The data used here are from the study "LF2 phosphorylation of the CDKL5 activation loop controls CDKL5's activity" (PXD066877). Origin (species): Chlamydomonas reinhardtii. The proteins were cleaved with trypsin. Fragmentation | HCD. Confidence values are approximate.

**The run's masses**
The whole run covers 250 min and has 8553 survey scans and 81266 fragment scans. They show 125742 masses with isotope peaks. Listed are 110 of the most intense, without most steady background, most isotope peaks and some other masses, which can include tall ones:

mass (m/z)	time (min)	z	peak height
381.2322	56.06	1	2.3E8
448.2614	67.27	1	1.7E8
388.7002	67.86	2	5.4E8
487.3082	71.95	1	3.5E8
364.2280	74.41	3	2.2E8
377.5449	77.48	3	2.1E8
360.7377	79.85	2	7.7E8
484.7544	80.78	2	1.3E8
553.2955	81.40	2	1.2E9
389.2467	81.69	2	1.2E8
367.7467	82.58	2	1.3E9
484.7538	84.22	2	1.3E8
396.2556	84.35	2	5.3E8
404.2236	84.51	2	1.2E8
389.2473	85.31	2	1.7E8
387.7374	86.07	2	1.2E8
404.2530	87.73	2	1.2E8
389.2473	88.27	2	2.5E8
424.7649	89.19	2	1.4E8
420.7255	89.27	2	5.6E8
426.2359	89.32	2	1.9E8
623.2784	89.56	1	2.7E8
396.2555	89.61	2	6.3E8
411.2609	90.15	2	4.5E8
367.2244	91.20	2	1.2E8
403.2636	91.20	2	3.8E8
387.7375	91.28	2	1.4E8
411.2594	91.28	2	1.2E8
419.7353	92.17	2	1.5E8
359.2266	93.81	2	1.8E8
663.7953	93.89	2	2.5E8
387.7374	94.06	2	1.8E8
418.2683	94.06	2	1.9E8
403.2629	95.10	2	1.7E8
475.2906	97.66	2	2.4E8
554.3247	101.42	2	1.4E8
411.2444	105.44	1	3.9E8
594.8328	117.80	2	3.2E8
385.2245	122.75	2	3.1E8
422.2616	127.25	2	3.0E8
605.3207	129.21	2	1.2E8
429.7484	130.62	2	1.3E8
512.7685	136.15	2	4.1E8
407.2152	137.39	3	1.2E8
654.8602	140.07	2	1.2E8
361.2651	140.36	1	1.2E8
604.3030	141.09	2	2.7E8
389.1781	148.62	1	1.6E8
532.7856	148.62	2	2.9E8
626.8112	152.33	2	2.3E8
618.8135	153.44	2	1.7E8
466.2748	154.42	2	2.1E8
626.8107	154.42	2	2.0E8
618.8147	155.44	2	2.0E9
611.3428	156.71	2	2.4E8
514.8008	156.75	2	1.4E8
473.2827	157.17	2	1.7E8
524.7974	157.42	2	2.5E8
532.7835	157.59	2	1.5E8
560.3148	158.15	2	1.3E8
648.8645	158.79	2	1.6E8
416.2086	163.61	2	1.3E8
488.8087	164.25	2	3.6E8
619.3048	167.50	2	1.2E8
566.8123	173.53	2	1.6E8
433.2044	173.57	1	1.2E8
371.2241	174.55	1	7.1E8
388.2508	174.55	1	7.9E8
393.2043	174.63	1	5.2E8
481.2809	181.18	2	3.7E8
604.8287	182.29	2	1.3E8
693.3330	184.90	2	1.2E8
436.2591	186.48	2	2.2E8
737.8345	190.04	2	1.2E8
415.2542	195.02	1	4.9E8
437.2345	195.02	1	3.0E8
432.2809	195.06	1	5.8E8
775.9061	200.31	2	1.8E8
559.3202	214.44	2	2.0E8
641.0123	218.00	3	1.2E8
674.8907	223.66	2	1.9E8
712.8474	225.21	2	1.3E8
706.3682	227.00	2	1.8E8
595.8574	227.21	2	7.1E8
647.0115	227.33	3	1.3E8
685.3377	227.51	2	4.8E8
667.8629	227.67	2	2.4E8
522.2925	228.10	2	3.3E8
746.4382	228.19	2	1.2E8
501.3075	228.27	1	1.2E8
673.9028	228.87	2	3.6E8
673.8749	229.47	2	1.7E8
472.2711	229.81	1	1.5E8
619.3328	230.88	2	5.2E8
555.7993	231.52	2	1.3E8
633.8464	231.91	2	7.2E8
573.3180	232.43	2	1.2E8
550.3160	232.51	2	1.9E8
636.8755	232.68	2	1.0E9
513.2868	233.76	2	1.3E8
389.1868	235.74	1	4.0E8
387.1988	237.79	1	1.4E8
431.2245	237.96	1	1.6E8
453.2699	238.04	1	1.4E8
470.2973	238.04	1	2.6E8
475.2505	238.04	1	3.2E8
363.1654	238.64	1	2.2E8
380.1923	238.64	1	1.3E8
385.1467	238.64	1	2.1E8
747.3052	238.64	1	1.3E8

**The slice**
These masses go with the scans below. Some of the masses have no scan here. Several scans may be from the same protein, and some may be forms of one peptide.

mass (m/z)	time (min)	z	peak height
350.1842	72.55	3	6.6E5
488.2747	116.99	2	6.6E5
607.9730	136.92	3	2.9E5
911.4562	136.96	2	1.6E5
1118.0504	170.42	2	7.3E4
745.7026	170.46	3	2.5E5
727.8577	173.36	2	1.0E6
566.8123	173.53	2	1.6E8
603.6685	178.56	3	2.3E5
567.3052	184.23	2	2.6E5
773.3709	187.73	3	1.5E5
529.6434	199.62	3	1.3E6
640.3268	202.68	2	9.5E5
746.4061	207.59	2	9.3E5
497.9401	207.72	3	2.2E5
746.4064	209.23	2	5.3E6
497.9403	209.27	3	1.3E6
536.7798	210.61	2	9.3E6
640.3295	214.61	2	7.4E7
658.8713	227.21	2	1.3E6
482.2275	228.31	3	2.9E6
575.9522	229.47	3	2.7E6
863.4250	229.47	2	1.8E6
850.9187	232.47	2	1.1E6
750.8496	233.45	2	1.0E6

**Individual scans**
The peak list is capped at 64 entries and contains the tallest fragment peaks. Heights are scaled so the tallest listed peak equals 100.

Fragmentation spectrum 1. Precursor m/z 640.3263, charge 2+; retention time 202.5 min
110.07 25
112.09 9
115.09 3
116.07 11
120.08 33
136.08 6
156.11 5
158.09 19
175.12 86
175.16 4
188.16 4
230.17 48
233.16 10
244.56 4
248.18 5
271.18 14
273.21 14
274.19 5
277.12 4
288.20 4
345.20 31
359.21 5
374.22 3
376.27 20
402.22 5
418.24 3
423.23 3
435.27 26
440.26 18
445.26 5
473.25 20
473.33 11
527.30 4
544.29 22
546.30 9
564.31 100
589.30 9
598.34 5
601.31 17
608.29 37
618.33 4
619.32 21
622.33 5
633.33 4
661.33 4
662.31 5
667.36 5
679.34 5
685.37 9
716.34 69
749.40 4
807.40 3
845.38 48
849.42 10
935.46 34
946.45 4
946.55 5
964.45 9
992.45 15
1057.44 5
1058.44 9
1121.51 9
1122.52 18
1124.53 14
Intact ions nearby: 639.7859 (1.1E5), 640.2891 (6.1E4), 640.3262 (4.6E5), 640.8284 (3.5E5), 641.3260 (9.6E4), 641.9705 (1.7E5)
Peptide call: (+229.16)-DGAAGDEFLR [firm, 99%]
Peak assignments:
ion	m/z
R-17 immonium	112.09
F immonium	120.08
y1-17	158.09
y1	175.12
intact tag	230.17
y2-17	271.18
internal EF	277.12
y2	288.20
b1	345.20
a2	374.22
b2	402.22
y3-17	418.24
y3	435.27
a3	445.26
b3	473.25
b4	544.29
y4-18	546.30
y4	564.31
b5	601.31
y5-18	661.33
y5-17	662.31
y5	679.34
b6	716.34
y7	807.40
b7	845.38
y9	935.46
a8	964.45
b8	992.45

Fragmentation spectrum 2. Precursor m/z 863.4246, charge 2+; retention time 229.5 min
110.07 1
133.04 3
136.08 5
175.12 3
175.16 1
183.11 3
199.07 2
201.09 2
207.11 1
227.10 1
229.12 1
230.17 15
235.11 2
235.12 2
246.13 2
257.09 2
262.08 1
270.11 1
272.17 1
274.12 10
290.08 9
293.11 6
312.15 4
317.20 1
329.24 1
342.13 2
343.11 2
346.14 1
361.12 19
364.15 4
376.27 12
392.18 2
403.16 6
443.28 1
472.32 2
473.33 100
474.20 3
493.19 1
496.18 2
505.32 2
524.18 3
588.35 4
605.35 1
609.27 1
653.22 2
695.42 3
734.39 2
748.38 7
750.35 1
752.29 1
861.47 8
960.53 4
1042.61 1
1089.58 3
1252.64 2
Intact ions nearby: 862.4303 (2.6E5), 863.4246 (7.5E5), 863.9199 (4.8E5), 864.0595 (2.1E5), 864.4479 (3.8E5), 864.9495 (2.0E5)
Peptide call: IC(+57.02)EAYEVLC(+57.02)DPK(+229.16) [firm, 99%]
Peak assignments:
ion	m/z
C(cam) immonium	133.04
Y immonium	136.08
internal EA	201.09
internal AY-28	207.11
internal EV	229.12
intact tag	230.17
internal AY	235.11
a2	246.13
internal C(+57.02)E-28	262.08
b2	274.12
internal C(+57.02)E	290.08
internal YE	293.11
internal C(+57.02)EA-18	343.11
internal EAY-18	346.14
internal C(+57.02)EA	361.12
internal EAY	364.15
y1	376.27
internal YEV	392.18
b3	403.16
y2	473.33
b4	474.20
internal EAYE	493.19
internal C(+57.02)EAY	524.18
y3	588.35
y4	748.38
y5	861.47
y6	960.53
y7	1089.58
y8	1252.64

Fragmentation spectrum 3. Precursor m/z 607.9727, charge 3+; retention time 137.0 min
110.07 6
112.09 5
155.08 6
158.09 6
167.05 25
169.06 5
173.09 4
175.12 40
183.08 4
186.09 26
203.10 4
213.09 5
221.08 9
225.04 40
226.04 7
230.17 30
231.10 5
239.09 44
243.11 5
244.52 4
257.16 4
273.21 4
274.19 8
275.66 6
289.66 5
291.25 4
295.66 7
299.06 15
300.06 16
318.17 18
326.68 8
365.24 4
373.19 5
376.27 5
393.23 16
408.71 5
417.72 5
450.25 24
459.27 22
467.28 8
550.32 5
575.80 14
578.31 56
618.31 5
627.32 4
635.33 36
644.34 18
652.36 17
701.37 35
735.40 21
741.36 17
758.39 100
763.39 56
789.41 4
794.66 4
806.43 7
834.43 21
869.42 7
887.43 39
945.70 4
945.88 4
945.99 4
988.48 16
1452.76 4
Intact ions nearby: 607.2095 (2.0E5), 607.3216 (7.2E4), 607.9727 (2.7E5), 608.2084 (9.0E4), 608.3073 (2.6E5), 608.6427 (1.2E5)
Peptide call: (+229.16)-YGQGQATEGGGQGQVR [firm, 99%]
Peak assignments:
ion	m/z
R-17 immonium	112.09
internal AT-18	155.08
y1-17	158.09
internal AT	173.09
y1	175.12
internal GQ	186.09
internal TE-28	203.10
internal TE-18	213.09
intact tag	230.17
internal TE	231.10
internal GQG	243.11
y2-17	257.16
y2	274.19
a1	365.24
b1	393.23
b2	450.25
y4	459.27
a3	550.32
b3	578.31
b4-17	618.31
y6-17	627.32
b4	635.33
y6	644.34
y7	701.37
a5	735.40
y8-17	741.36
y8	758.39
b5	763.39
a6	806.43
b6	834.43
y9-18	869.42
y9	887.43
y10	988.48

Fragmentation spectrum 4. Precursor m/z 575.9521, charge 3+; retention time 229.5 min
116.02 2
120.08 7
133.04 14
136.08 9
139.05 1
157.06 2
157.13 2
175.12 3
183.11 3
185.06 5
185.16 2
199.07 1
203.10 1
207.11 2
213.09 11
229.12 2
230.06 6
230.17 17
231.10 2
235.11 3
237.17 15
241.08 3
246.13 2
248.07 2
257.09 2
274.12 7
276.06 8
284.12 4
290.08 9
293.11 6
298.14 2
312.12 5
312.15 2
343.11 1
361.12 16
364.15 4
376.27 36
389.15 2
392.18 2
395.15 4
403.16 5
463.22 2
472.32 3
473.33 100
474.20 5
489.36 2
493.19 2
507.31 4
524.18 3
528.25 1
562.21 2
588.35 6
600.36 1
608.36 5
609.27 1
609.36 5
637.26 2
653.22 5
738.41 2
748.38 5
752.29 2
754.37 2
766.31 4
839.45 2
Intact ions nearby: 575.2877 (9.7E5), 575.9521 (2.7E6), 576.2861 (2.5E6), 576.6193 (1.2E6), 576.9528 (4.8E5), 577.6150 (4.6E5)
The same neutral mass as scan 2, at another charge and at about the same time. Recurring here: that scan's b2, b3, b4, y1, y2, y3 and y4.
Peptide call: IC(+57.02)EAYEVLC(+57.02)DPK(+229.16) [firm, 99%]
Peak assignments:
ion	m/z
C(cam) immonium	133.04
Y immonium	136.08
internal AY-28	207.11
internal DP	213.09
internal EV	229.12
intact tag	230.17
internal AY	235.11
y2^2	237.17
a2	246.13
internal C(+57.02)D-28	248.07
b2	274.12
internal C(+57.02)D	276.06
internal C(+57.02)E	290.08
internal YE	293.11
internal C(+57.02)EA-18	343.11
internal C(+57.02)EA	361.12
internal EAY	364.15
y1	376.27
internal LC(+57.02)D	389.15
internal YEV	392.18
b3	403.16
internal AYEV	463.22
y2	473.33
b4	474.20
internal EAYE	493.19
internal C(+57.02)EAY	524.18
y3	588.35
a5	609.27
b5	637.26
y4	748.38
b6	766.31

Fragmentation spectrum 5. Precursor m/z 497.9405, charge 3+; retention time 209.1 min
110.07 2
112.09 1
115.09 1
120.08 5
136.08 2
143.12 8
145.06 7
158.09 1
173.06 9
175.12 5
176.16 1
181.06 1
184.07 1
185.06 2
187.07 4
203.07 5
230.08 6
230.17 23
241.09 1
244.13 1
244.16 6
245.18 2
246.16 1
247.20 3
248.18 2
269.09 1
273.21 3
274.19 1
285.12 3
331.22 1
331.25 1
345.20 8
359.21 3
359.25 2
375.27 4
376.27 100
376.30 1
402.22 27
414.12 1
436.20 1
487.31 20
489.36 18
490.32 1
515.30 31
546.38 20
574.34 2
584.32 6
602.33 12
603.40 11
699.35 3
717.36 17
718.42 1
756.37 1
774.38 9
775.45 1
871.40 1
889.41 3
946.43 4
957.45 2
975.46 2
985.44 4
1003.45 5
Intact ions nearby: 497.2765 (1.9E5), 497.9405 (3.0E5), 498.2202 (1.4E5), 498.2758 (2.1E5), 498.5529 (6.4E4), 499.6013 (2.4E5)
Peptide call: (+229.16)-DGISDGN(+0.98)GGLK(+229.16) [firm, 99%]
Peak assignments:
ion	m/z
internal DG-28	145.06
internal DG	173.06
internal SD-18	185.06
internal SD	203.07
internal GN(+0.98)G	230.08
intact tag	230.17
y2^2	245.18
b1	345.20
y1-17	359.25
y1	376.27
b2	402.22
a3	487.31
y2	489.36
b3	515.30
y3	546.38
a4	574.34
b4-18	584.32
b4	602.33
y4	603.40
b5-18	699.35
b5	717.36
y5	718.42
b6-18	756.37
b6	774.38
y6	775.45
b7-18	871.40
b7	889.41
b8	946.43
a9	975.46
b9-18	985.44
b9	1003.45

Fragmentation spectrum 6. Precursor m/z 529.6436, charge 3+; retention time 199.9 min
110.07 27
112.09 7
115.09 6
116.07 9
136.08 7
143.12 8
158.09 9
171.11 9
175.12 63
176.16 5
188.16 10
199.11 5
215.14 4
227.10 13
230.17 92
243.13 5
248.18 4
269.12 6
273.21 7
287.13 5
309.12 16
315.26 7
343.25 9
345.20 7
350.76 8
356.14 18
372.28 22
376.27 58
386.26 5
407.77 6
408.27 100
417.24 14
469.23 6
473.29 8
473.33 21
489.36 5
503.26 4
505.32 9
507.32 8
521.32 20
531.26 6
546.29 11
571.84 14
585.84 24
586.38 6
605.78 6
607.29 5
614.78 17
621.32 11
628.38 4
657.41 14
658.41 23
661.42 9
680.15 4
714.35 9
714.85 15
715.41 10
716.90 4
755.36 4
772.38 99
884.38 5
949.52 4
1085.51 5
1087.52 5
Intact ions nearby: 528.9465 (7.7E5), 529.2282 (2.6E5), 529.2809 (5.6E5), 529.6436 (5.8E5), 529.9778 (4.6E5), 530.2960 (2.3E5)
Peptide call: (+229.16)-IK(+229.16)DPEEIER [firm, 99%]
Peak assignments:
ion	m/z
R-17 immonium	112.09
y1-17	158.09
y1	175.12
intact tag	230.17
y2-17	287.13
a1	315.26
b1	343.25
b2^2	350.76
internal PEE	356.14
b3^2	408.27
y3	417.24
internal PEEI	469.23
b5^2	521.32
y4	546.29
b6^2	585.84
y6-17	755.36
y6	772.38

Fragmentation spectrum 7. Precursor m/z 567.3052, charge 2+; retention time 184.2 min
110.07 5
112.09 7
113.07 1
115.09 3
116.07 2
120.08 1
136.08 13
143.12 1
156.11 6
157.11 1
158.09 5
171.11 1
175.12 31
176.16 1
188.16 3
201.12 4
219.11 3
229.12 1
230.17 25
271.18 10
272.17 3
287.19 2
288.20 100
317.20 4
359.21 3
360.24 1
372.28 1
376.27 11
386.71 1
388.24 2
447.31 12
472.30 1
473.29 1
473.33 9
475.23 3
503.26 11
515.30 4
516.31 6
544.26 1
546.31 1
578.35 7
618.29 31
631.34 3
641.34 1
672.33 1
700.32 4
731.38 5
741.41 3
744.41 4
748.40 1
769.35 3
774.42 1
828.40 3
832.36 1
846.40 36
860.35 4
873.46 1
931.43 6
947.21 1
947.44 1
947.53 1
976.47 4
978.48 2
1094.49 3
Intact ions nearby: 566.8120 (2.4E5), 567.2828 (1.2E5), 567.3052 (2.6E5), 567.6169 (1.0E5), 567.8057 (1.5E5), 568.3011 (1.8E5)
Peptide call: (+229.16)-SAN(+0.98)DIDIR [firm, 99%]
Peak assignments:
ion	m/z
R-17 immonium	112.09
y1-18	157.11
y1-17	158.09
y1	175.12
internal DI-28	201.12
internal DI	229.12
intact tag	230.17
y2-17	271.18
y2	288.20
b1	317.20
a2	360.24
b2	388.24
b3	503.26
y4	516.31
b4	618.29
y5	631.34
b5	731.38
b6	846.40

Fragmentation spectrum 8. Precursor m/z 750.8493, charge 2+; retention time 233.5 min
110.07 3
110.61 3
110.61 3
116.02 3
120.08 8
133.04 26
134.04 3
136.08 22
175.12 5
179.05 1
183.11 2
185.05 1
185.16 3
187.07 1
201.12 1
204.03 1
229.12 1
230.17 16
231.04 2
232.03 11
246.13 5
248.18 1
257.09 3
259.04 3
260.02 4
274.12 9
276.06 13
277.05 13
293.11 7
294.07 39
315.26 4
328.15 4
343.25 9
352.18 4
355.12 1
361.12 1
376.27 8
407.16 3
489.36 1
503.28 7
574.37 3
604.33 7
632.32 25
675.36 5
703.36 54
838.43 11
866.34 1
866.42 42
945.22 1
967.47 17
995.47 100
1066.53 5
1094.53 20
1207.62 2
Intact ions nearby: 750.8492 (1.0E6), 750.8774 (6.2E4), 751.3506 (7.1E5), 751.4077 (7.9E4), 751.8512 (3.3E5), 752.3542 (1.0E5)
Peptide call: (+229.16)-IC(+57.02)EAYEVLC(+57.02)D [firm, 99%]
Peak assignments:
ion	m/z
C(cam) immonium	133.04
y1	134.04
Y immonium	136.08
internal EV-28	201.12
internal EV	229.12
intact tag	230.17
internal LC(+57.02)-28	246.13
internal LC(+57.02)	274.12
y2-18	276.06
internal YE	293.11
y2	294.07
a1	315.26
b1	343.25
internal C(+57.02)EA	361.12
y3	407.16
b2	503.28
a3	604.33
b3	632.32
a4	675.36
b4	703.36
a5	838.43
b5	866.42
a6	967.47
b6	995.47
a7	1066.53
b7	1094.53
b8	1207.62

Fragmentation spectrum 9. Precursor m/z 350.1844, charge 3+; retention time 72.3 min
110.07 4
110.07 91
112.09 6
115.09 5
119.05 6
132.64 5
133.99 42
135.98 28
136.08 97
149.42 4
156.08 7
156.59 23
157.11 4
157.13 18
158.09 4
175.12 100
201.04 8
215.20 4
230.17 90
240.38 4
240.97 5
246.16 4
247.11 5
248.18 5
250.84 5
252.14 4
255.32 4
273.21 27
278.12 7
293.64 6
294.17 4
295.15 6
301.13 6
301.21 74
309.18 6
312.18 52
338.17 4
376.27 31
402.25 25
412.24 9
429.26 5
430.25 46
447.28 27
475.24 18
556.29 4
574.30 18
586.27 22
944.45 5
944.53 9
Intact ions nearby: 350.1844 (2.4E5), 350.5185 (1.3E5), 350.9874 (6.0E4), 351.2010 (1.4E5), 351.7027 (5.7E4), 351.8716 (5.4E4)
Peptide call: unidentified

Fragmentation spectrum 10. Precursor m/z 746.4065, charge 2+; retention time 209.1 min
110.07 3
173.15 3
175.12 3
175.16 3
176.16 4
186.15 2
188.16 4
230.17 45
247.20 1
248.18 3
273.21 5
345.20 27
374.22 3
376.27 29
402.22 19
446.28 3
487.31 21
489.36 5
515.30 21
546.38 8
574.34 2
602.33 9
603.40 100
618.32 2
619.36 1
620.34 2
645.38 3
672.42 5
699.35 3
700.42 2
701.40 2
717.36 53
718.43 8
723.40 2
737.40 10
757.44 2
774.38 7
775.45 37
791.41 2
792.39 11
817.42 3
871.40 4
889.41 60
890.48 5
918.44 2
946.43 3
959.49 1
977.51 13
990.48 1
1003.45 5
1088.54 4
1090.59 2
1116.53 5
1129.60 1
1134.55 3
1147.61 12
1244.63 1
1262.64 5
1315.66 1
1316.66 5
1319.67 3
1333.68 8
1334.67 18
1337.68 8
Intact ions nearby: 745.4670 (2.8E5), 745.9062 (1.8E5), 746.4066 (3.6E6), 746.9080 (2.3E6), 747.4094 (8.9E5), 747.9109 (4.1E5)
Same neutral mass as scan 5, at another charge and at about the same time. Recurring here: scan 5's b8, b9, y1, y2, y3, y4, y5 and y6.
Peptide call: (+229.16)-DGISDGN(+0.98)GGLK(+229.16) [firm, 99%]
Peak assignments:
ion	m/z
intact tag	230.17
b1	345.20
a2	374.22
y1	376.27
b2	402.22
a3	487.31
y2	489.36
b3	515.30
y3	546.38
a4	574.34
b4	602.33
y4	603.40
b5-18	699.35
y5-17	701.40
b5	717.36
y5	718.43
precursor-18^2	737.40
b6	774.38
y6	775.45
b7-18	871.40
b7	889.41
y7	890.48
a8	918.44
b8	946.43
y8-18	959.49
y8	977.51
b9	1003.45
a10	1088.54
y9	1090.59
b10	1116.53
y10-18	1129.60
y10	1147.61

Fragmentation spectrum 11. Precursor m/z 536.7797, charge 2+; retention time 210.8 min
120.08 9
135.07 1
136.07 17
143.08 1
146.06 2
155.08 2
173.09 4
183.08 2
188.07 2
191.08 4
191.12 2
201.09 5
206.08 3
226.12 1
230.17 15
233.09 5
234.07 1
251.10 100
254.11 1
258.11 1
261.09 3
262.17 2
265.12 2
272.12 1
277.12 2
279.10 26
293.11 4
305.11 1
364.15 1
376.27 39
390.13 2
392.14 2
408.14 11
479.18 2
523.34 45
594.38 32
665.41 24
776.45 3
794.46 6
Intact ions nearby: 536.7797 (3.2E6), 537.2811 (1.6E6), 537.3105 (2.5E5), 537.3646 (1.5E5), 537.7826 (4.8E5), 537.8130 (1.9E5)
Peptide call: DYEAAFK(+229.16) [firm, 99%]
Peak assignments:
ion	m/z
F immonium	120.08
Y immonium	136.07
internal AA	143.08
internal EA-28	173.09
internal EA-18	183.08
internal EA	201.09
intact tag	230.17
a2	251.10
internal EAA-18	254.11
b2-18	261.09
internal YE-28	265.12
internal EAA	272.12
b2	279.10
internal YE	293.11
internal YEA	364.15
y1	376.27
b3-18	390.13
b3	408.14
b4	479.18
y2	523.34
y3	594.38
y4	665.41
y5-18	776.45
y5	794.46

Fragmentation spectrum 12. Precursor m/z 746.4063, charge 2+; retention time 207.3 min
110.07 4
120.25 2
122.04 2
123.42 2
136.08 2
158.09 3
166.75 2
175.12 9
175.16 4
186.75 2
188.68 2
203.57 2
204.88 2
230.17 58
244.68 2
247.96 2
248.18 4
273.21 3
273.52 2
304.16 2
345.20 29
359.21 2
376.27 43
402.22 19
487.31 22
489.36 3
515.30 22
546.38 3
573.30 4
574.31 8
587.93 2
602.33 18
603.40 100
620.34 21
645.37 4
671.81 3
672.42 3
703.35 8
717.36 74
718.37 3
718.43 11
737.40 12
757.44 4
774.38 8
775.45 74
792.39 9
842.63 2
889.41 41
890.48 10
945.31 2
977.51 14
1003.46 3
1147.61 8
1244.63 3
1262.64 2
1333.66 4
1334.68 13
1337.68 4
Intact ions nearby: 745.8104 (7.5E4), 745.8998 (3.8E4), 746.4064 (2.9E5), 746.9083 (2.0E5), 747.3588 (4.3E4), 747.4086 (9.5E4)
Same precursor as scan 10, but 2 min earlier. Recurring here: that scan's y2, y3, y4, y5, y6, y7, y8 and y10.
Peptide call: (+229.16)-DGISDGN(+0.98)GGLK(+229.16) [firm, 99%]
Peak assignments:
ion	m/z
intact tag	230.17
b1	345.20
y1	376.27
b2	402.22
a3	487.31
y2	489.36
b3	515.30
y3	546.38
y10^2	574.31
b4	602.33
y4	603.40
b5	717.36
y5	718.43
precursor-18^2	737.40
b6	774.38
y6	775.45
b7	889.41
y7	890.48
y8	977.51
y10	1147.61

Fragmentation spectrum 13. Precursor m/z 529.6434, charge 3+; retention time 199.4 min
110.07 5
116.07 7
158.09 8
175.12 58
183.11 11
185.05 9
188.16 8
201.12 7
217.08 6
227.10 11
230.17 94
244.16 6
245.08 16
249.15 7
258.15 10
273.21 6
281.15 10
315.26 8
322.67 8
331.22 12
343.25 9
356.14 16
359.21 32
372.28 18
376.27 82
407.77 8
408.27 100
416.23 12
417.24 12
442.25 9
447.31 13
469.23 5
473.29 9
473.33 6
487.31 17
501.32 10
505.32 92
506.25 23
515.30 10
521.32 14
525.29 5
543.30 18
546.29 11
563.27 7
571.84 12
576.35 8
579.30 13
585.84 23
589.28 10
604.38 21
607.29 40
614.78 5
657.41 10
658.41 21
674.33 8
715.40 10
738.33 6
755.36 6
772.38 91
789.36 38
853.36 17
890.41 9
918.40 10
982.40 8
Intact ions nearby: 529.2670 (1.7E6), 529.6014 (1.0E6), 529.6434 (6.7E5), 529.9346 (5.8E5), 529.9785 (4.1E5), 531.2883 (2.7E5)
Same precursor as scan 6. The peaks in common include that scan's b1, b3^2, b5^2, b6^2, y1, y3, y4 and y6.
Peptide call: (+229.16)-IK(+229.16)DPEEIER [firm, 99%]
Peak assignments:
ion	m/z
y1-17	158.09
y1	175.12
intact tag	230.17
a1	315.26
b1	343.25
internal PEE	356.14
b3^2	408.27
y3	417.24
internal PEEI	469.23
b5^2	521.32
y4	546.29
b6^2	585.84
y6-17	755.36
y6	772.38
Further peaks fit a co-eluting peptide: (+229.16)-EM(+15.99)TMDEVEK(+229.16) [z=3] - y1 376.27, y2 505.32, b2 506.25, y3 604.38, b3 607.29, b4 738.33, b5 853.36, b6 982.40

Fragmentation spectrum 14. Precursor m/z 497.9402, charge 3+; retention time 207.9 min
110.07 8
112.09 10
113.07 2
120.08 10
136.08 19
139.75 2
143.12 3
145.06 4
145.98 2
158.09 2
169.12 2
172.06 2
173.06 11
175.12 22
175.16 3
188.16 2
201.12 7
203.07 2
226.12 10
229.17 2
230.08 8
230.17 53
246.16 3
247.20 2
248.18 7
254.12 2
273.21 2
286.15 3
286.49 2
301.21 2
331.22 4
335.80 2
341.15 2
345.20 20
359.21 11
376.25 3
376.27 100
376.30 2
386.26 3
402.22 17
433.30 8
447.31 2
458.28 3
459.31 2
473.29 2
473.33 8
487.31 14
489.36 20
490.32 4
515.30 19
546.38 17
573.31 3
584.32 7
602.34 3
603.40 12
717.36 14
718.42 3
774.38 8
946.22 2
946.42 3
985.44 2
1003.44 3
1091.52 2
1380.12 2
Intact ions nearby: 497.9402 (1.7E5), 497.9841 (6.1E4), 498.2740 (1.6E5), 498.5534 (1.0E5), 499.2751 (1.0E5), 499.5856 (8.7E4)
The same neutral mass as scan 10, in a different charge state. The peaks in common include scan 10's b6, b8, b9, y1, y2, y3, y4 and y5.
Peptide call: (+229.16)-DGISDGN(+0.98)GGLK(+229.16) [firm, 99%]
Peak assignments:
ion	m/z
internal DG-28	145.06
internal DG	173.06
internal IS	201.12
internal SD	203.07
internal GN(+0.98)G	230.08
intact tag	230.17
b1	345.20
y1	376.27
b2	402.22
a3	487.31
y2	489.36
b3	515.30
y3	546.38
b4-18	584.32
b4	602.34
y4	603.40
b5	717.36
y5	718.42
b6	774.38
b8	946.42
b9-18	985.44
b9	1003.44

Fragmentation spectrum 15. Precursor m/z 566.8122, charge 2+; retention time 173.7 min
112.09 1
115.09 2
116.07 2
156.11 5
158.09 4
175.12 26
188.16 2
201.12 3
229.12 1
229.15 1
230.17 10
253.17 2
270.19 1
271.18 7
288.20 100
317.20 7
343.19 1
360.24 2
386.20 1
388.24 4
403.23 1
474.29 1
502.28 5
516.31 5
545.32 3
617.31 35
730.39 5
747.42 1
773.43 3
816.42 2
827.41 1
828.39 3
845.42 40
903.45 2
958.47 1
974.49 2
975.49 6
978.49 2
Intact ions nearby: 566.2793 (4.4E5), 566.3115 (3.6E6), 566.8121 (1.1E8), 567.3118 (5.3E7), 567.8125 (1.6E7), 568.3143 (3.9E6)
Compared with scan 7, this peptide measures about 0.99 Da lighter. Recurring here: that scan's b1, b2, y1, y2 and y4. Moved by the same mass: that scan's b3 to 502.28, b4 to 617.31, b5 to 730.39, b6 to 845.42.
Peptide call: (+229.16)-SANDIDIR [firm, 99%]
Peak assignments:
ion	m/z
R-17 immonium	112.09
y1-17	158.09
y1	175.12
internal DI-28	201.12
internal DI	229.12
intact tag	230.17
y2-18	270.19
y2-17	271.18
y2	288.20
b1	317.20
a2	360.24
y3-17	386.20
b2	388.24
y3	403.23
a3	474.29
b3	502.28
y4	516.31
b4	617.31
b5	730.39
y7	816.42
b6-18	827.41
b6-17	828.39
b6	845.42

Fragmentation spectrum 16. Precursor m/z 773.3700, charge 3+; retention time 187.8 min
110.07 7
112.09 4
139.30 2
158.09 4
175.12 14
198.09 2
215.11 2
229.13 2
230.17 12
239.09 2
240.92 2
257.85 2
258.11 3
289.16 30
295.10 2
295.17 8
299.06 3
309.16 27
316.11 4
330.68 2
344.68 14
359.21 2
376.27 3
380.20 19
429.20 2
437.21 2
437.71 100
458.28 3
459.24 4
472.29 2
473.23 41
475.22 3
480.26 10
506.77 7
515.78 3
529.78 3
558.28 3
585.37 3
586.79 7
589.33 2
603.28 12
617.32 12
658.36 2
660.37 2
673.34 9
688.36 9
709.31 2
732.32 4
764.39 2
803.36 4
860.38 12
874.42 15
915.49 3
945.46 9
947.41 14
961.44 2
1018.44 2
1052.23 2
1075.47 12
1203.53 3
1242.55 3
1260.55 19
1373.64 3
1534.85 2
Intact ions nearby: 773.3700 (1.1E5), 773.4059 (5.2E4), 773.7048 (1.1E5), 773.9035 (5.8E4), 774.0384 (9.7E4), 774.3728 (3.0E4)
Peptide call: (+229.16)-SYHAADAIGGAGASGAEGAADGGR [firm, 99%]
Peak assignments:
ion	m/z
H immonium	110.07
R-17 immonium	112.09
y1-17	158.09
y1	175.12
y2-17	215.11
intact tag	230.17
internal AAD	258.11
y3	289.16
b3^2	309.16
b4^2	344.68
b5^2	380.20
b6^2	437.71
b7^2	473.23
y5	475.22
b2	480.26
b8^2	529.78
b9^2	558.28
b10^2	586.79
a3	589.33
y7	603.28
b3	617.32
a4	660.37
b4	688.36
y8	732.32
y9	803.36
y10	860.38
b6	874.42
b7	945.46
y11	947.41
y12	1018.44
y13	1075.47
y15	1203.53
y16	1260.55
y17	1373.64

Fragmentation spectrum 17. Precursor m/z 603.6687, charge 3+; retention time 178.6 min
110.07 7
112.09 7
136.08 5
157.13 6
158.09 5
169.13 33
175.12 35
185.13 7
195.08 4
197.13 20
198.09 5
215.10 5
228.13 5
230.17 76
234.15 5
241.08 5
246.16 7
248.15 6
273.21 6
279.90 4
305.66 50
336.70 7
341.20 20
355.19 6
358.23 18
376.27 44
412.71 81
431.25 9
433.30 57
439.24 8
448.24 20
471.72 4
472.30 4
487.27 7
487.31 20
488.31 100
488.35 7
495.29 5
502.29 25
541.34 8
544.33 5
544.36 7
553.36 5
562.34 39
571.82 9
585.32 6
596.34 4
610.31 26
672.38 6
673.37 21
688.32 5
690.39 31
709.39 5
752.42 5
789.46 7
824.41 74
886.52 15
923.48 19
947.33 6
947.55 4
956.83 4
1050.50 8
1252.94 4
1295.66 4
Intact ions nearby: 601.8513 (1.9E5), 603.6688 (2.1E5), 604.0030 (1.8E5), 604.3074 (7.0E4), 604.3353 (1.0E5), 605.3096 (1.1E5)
Peptide call: (+229.16)-QHDVDVPVQEGK(+229.16) [firm, 99%]
Peak assignments:
ion	m/z
H immonium	110.07
internal VP-28	169.13
internal VP	197.13
internal DV	215.10
internal VQ	228.13
intact tag	230.17
b2^2	248.15
b3^2	305.66
y4-18^2	336.70
b4^2	355.19
b1	358.23
y1	376.27
b5^2	412.71
y2	433.30
b2	495.29
y3-18	544.33
y3	562.34
b3	610.31
y4-18	672.38
y4-17	673.37
y4	690.39
b4	709.39
y5	789.46
b5	824.41
y6	886.52
b6	923.48

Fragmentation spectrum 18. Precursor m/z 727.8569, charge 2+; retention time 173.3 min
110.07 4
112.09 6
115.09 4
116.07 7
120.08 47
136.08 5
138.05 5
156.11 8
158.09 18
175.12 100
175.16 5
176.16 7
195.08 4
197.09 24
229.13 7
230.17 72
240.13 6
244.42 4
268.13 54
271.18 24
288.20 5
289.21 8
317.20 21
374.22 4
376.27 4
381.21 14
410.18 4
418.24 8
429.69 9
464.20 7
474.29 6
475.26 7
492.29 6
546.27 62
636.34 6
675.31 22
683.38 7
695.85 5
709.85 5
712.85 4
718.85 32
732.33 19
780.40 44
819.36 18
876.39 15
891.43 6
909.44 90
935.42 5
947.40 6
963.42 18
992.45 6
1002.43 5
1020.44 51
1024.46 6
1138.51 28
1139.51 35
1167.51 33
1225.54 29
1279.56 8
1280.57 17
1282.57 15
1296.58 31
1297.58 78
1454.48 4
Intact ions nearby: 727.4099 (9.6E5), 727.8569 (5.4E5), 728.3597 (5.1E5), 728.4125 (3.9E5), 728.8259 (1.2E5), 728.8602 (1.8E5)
Peptide call: (+229.16)-SGGDEGSGSGFIR [firm, 99%]
Peak assignments:
ion	m/z
R-17 immonium	112.09
F immonium	120.08
y1-17	158.09
y1	175.12
intact tag	230.17
y2-17	271.18
y2	288.20
a1	289.21
b1	317.20
b2	374.22
y3-17	418.24
y4-17	475.26
y4	492.29
b4	546.27
y6	636.34
b5	675.31
precursor-18^2	718.85
b6	732.33
y8	780.40
b7	819.36
b8	876.39
y9-18	891.43
y9	909.44
a9	935.42
b9	963.42
a10	992.45
b10-18	1002.43
b10	1020.44
y10	1024.46
y12	1138.51
a11	1139.51
b11	1167.51

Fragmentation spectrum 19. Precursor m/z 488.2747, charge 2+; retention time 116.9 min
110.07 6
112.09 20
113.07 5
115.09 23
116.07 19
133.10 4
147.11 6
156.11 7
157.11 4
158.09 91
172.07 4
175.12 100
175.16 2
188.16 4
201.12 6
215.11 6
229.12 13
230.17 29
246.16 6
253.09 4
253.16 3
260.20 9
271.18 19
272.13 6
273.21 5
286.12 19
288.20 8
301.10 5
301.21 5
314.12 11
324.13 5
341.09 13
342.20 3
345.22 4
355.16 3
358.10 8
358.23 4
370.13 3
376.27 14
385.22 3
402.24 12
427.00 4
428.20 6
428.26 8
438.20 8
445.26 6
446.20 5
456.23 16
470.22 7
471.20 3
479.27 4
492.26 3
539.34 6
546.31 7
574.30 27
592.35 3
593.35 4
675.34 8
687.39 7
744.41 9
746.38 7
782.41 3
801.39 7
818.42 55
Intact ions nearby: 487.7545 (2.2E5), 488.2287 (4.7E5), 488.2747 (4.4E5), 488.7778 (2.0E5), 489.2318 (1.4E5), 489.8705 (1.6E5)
Peptide call: (+229.16)-AGSELGGR [firm, 99%]
Peak assignments:
ion	m/z
R-17 immonium	112.09
y1-18	157.11
y1-17	158.09
y1	175.12
y2-17	215.11
intact tag	230.17
y3-17	272.13
a1	273.21
b1	301.21
b2	358.23
y4-17	385.22
y4	402.24
b3	445.26
precursor-18^2	479.27
a4	546.31
b4	574.30
y7	675.34
b5	687.39
b6	744.41

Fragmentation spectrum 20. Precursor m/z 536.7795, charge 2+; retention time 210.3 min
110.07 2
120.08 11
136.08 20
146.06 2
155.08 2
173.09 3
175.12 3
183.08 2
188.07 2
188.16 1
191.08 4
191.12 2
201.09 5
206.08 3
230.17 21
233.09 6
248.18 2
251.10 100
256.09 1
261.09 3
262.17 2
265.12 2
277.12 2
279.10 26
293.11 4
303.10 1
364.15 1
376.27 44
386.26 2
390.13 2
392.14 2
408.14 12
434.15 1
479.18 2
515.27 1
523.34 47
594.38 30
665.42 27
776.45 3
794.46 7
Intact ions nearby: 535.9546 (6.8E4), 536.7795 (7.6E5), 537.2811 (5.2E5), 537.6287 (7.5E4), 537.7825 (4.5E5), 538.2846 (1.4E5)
The same precursor as scan 11. Shared peaks include that scan's b2, b3, b4, y1, y2, y3, y4 and y5.
Peptide call: DYEAAFK(+229.16) [firm, 98%]
Peak assignments:
ion	m/z
F immonium	120.08
Y immonium	136.08
internal EA-28	173.09
internal EA-18	183.08
internal EA	201.09
intact tag	230.17
a2	251.10
b2-18	261.09
internal YE-28	265.12
b2	279.10
internal YE	293.11
internal YEA	364.15
y1	376.27
b3-18	390.13
b3	408.14
b4	479.18
y2	523.34
y3	594.38
y4	665.42
y5-18	776.45
y5	794.46

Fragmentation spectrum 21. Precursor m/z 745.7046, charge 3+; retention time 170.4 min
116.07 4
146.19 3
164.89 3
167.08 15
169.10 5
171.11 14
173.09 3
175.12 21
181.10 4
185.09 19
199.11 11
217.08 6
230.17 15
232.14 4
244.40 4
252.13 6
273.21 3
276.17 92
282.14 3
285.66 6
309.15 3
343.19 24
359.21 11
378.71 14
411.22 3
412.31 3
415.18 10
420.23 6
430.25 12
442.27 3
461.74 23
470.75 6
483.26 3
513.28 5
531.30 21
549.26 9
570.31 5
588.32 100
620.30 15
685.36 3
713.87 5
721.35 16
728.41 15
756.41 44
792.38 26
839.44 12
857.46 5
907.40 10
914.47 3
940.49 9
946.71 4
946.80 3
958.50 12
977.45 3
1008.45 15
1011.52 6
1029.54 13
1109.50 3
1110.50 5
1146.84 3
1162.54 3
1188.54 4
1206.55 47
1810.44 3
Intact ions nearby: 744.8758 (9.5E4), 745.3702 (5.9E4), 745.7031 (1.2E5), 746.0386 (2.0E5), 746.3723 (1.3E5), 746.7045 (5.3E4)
Peptide call: (+229.16)-EATGPATTAPTTDATAGTDTR [firm, 99%]
Peak assignments:
ion	m/z
internal PA	169.10
internal PT-28	171.11
internal AT	173.09
y1	175.12
internal PT-18	181.10
internal PT	199.11
internal TD	217.08
intact tag	230.17
y2	276.17
b1	359.21
internal PTTD	415.18
b2	430.25
b3-18	513.28
b3	531.30
y5	549.26
b4-18	570.31
b4	588.32
y6	620.30
b5	685.36
y7	721.35
a6	728.41
b6	756.41
y8	792.38
b7-18	839.44
b7	857.46
y9	907.40
b8-18	940.49
b8	958.50
y10	1008.45
b9-18	1011.52
b9	1029.54
y11	1109.50
y12-18	1188.54
y12	1206.55

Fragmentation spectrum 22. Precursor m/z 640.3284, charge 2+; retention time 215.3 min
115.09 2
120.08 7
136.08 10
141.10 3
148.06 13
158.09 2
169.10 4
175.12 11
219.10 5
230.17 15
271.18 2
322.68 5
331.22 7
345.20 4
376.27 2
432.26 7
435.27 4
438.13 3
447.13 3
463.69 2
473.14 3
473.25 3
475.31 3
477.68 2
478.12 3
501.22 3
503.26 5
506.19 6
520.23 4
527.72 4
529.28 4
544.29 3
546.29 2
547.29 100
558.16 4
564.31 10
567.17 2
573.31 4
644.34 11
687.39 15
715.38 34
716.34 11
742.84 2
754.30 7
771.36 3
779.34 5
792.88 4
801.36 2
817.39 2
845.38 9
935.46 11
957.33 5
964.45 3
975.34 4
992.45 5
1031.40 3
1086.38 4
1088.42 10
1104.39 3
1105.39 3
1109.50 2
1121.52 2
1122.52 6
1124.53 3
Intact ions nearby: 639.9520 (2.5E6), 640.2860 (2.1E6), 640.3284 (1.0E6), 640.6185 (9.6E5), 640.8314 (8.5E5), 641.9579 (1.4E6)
Same precursor as scan 1, but 13 min later. Shared peaks include scan 1's b4, b6, b7, b8, y1, y3, y4 and y9.
Peptide call: (+229.16)-DGAAGDEFLR [firm, 99%]
Peak assignments:
ion	m/z
F immonium	120.08
y1-17	158.09
y1	175.12
intact tag	230.17
y2-17	271.18
b1	345.20
y3	435.27
b3	473.25
b4	544.29
y4-17	547.29
y4	564.31
b6	716.34
a7	817.39
b7	845.38
y9	935.46
a8	964.45
b8	992.45

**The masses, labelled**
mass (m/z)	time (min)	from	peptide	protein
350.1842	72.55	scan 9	no label	-
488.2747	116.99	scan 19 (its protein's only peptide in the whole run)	(+229.16)-AGSELGGR	RRM domain-containing protein (A0A2K3DNK6) (rests on one peptide)
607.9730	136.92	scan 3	(+229.16)-YGQGQATEGGGQGQVR	Uncharacterized protein (A0A2K3DQB5)
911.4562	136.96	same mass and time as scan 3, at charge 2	(+229.16)-YGQGQATEGGGQGQVR	Uncharacterized protein (A0A2K3DQB5)
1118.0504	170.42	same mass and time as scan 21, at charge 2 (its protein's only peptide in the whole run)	(+229.16)-EATGPATTAPTTDATAGTDTR	Senescence domain-containing protein (A0A2K3DTH6) (rests on one peptide)
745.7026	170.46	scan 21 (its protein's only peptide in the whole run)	(+229.16)-EATGPATTAPTTDATAGTDTR	Senescence domain-containing protein (A0A2K3DTH6) (rests on one peptide)
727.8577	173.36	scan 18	(+229.16)-SGGDEGSGSGFIR	Uncharacterized protein (A0A2K3DQB5)
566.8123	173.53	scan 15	(+229.16)-SANDIDIR	Uncharacterized protein (A8IKR9)
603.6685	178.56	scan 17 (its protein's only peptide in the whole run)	(+229.16)-QHDVDVPVQEGK(+229.16)	URM1 (rests on one peptide)
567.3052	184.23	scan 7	(+229.16)-SAN(+0.98)DIDIR	Uncharacterized protein (A8IKR9)
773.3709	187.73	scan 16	(+229.16)-SYHAADAIGGAGASGAEGAADGGR	Uncharacterized protein (A0A2K3DQB5)
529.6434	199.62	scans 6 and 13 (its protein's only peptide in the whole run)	(+229.16)-IK(+229.16)DPEEIER	Protein kinase domain-containing protein (A0A2K3DIA9) (rests on one peptide)
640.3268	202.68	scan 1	(+229.16)-DGAAGDEFLR	Uncharacterized protein (A8IKR9)
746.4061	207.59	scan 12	(+229.16)-DGISDGN(+0.98)GGLK(+229.16)	Uncharacterized protein (A8IKR9)
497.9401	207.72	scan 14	(+229.16)-DGISDGN(+0.98)GGLK(+229.16)	Uncharacterized protein (A8IKR9)
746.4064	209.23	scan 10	(+229.16)-DGISDGN(+0.98)GGLK(+229.16)	Uncharacterized protein (A8IKR9)
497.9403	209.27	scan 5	(+229.16)-DGISDGN(+0.98)GGLK(+229.16)	Uncharacterized protein (A8IKR9)
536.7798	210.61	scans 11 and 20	DYEAAFK(+229.16)	Uncharacterized protein (A8IKR9)
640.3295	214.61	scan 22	(+229.16)-DGAAGDEFLR	Uncharacterized protein (A8IKR9)
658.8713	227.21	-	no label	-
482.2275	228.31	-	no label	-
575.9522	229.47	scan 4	IC(+57.02)EAYEVLC(+57.02)DPK(+229.16)	Uncharacterized protein (A8IKR9)
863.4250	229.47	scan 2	IC(+57.02)EAYEVLC(+57.02)DPK(+229.16)	Uncharacterized protein (A8IKR9)
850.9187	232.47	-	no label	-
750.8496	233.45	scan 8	(+229.16)-IC(+57.02)EAYEVLC(+57.02)D	Uncharacterized protein (A8IKR9)

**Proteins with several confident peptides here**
- Scans 1, 2, 4, 5, 7, 8, 10, 11, 12, 14, 15, 20 and 22: 6 peptides of Uncharacterized protein (CHLRE_12g511050v5, A8IKR9). These scans cover residues 16-23, 40-61, 76-86 and 328-334 of its 346 residues.
- Scans 3, 16 and 18: 3 peptides of Uncharacterized protein (CHLRE_06g289600v5, A0A2K3DQB5). These scans cover residues 156-168, 481-496 and 766-789 of its 1851 residues.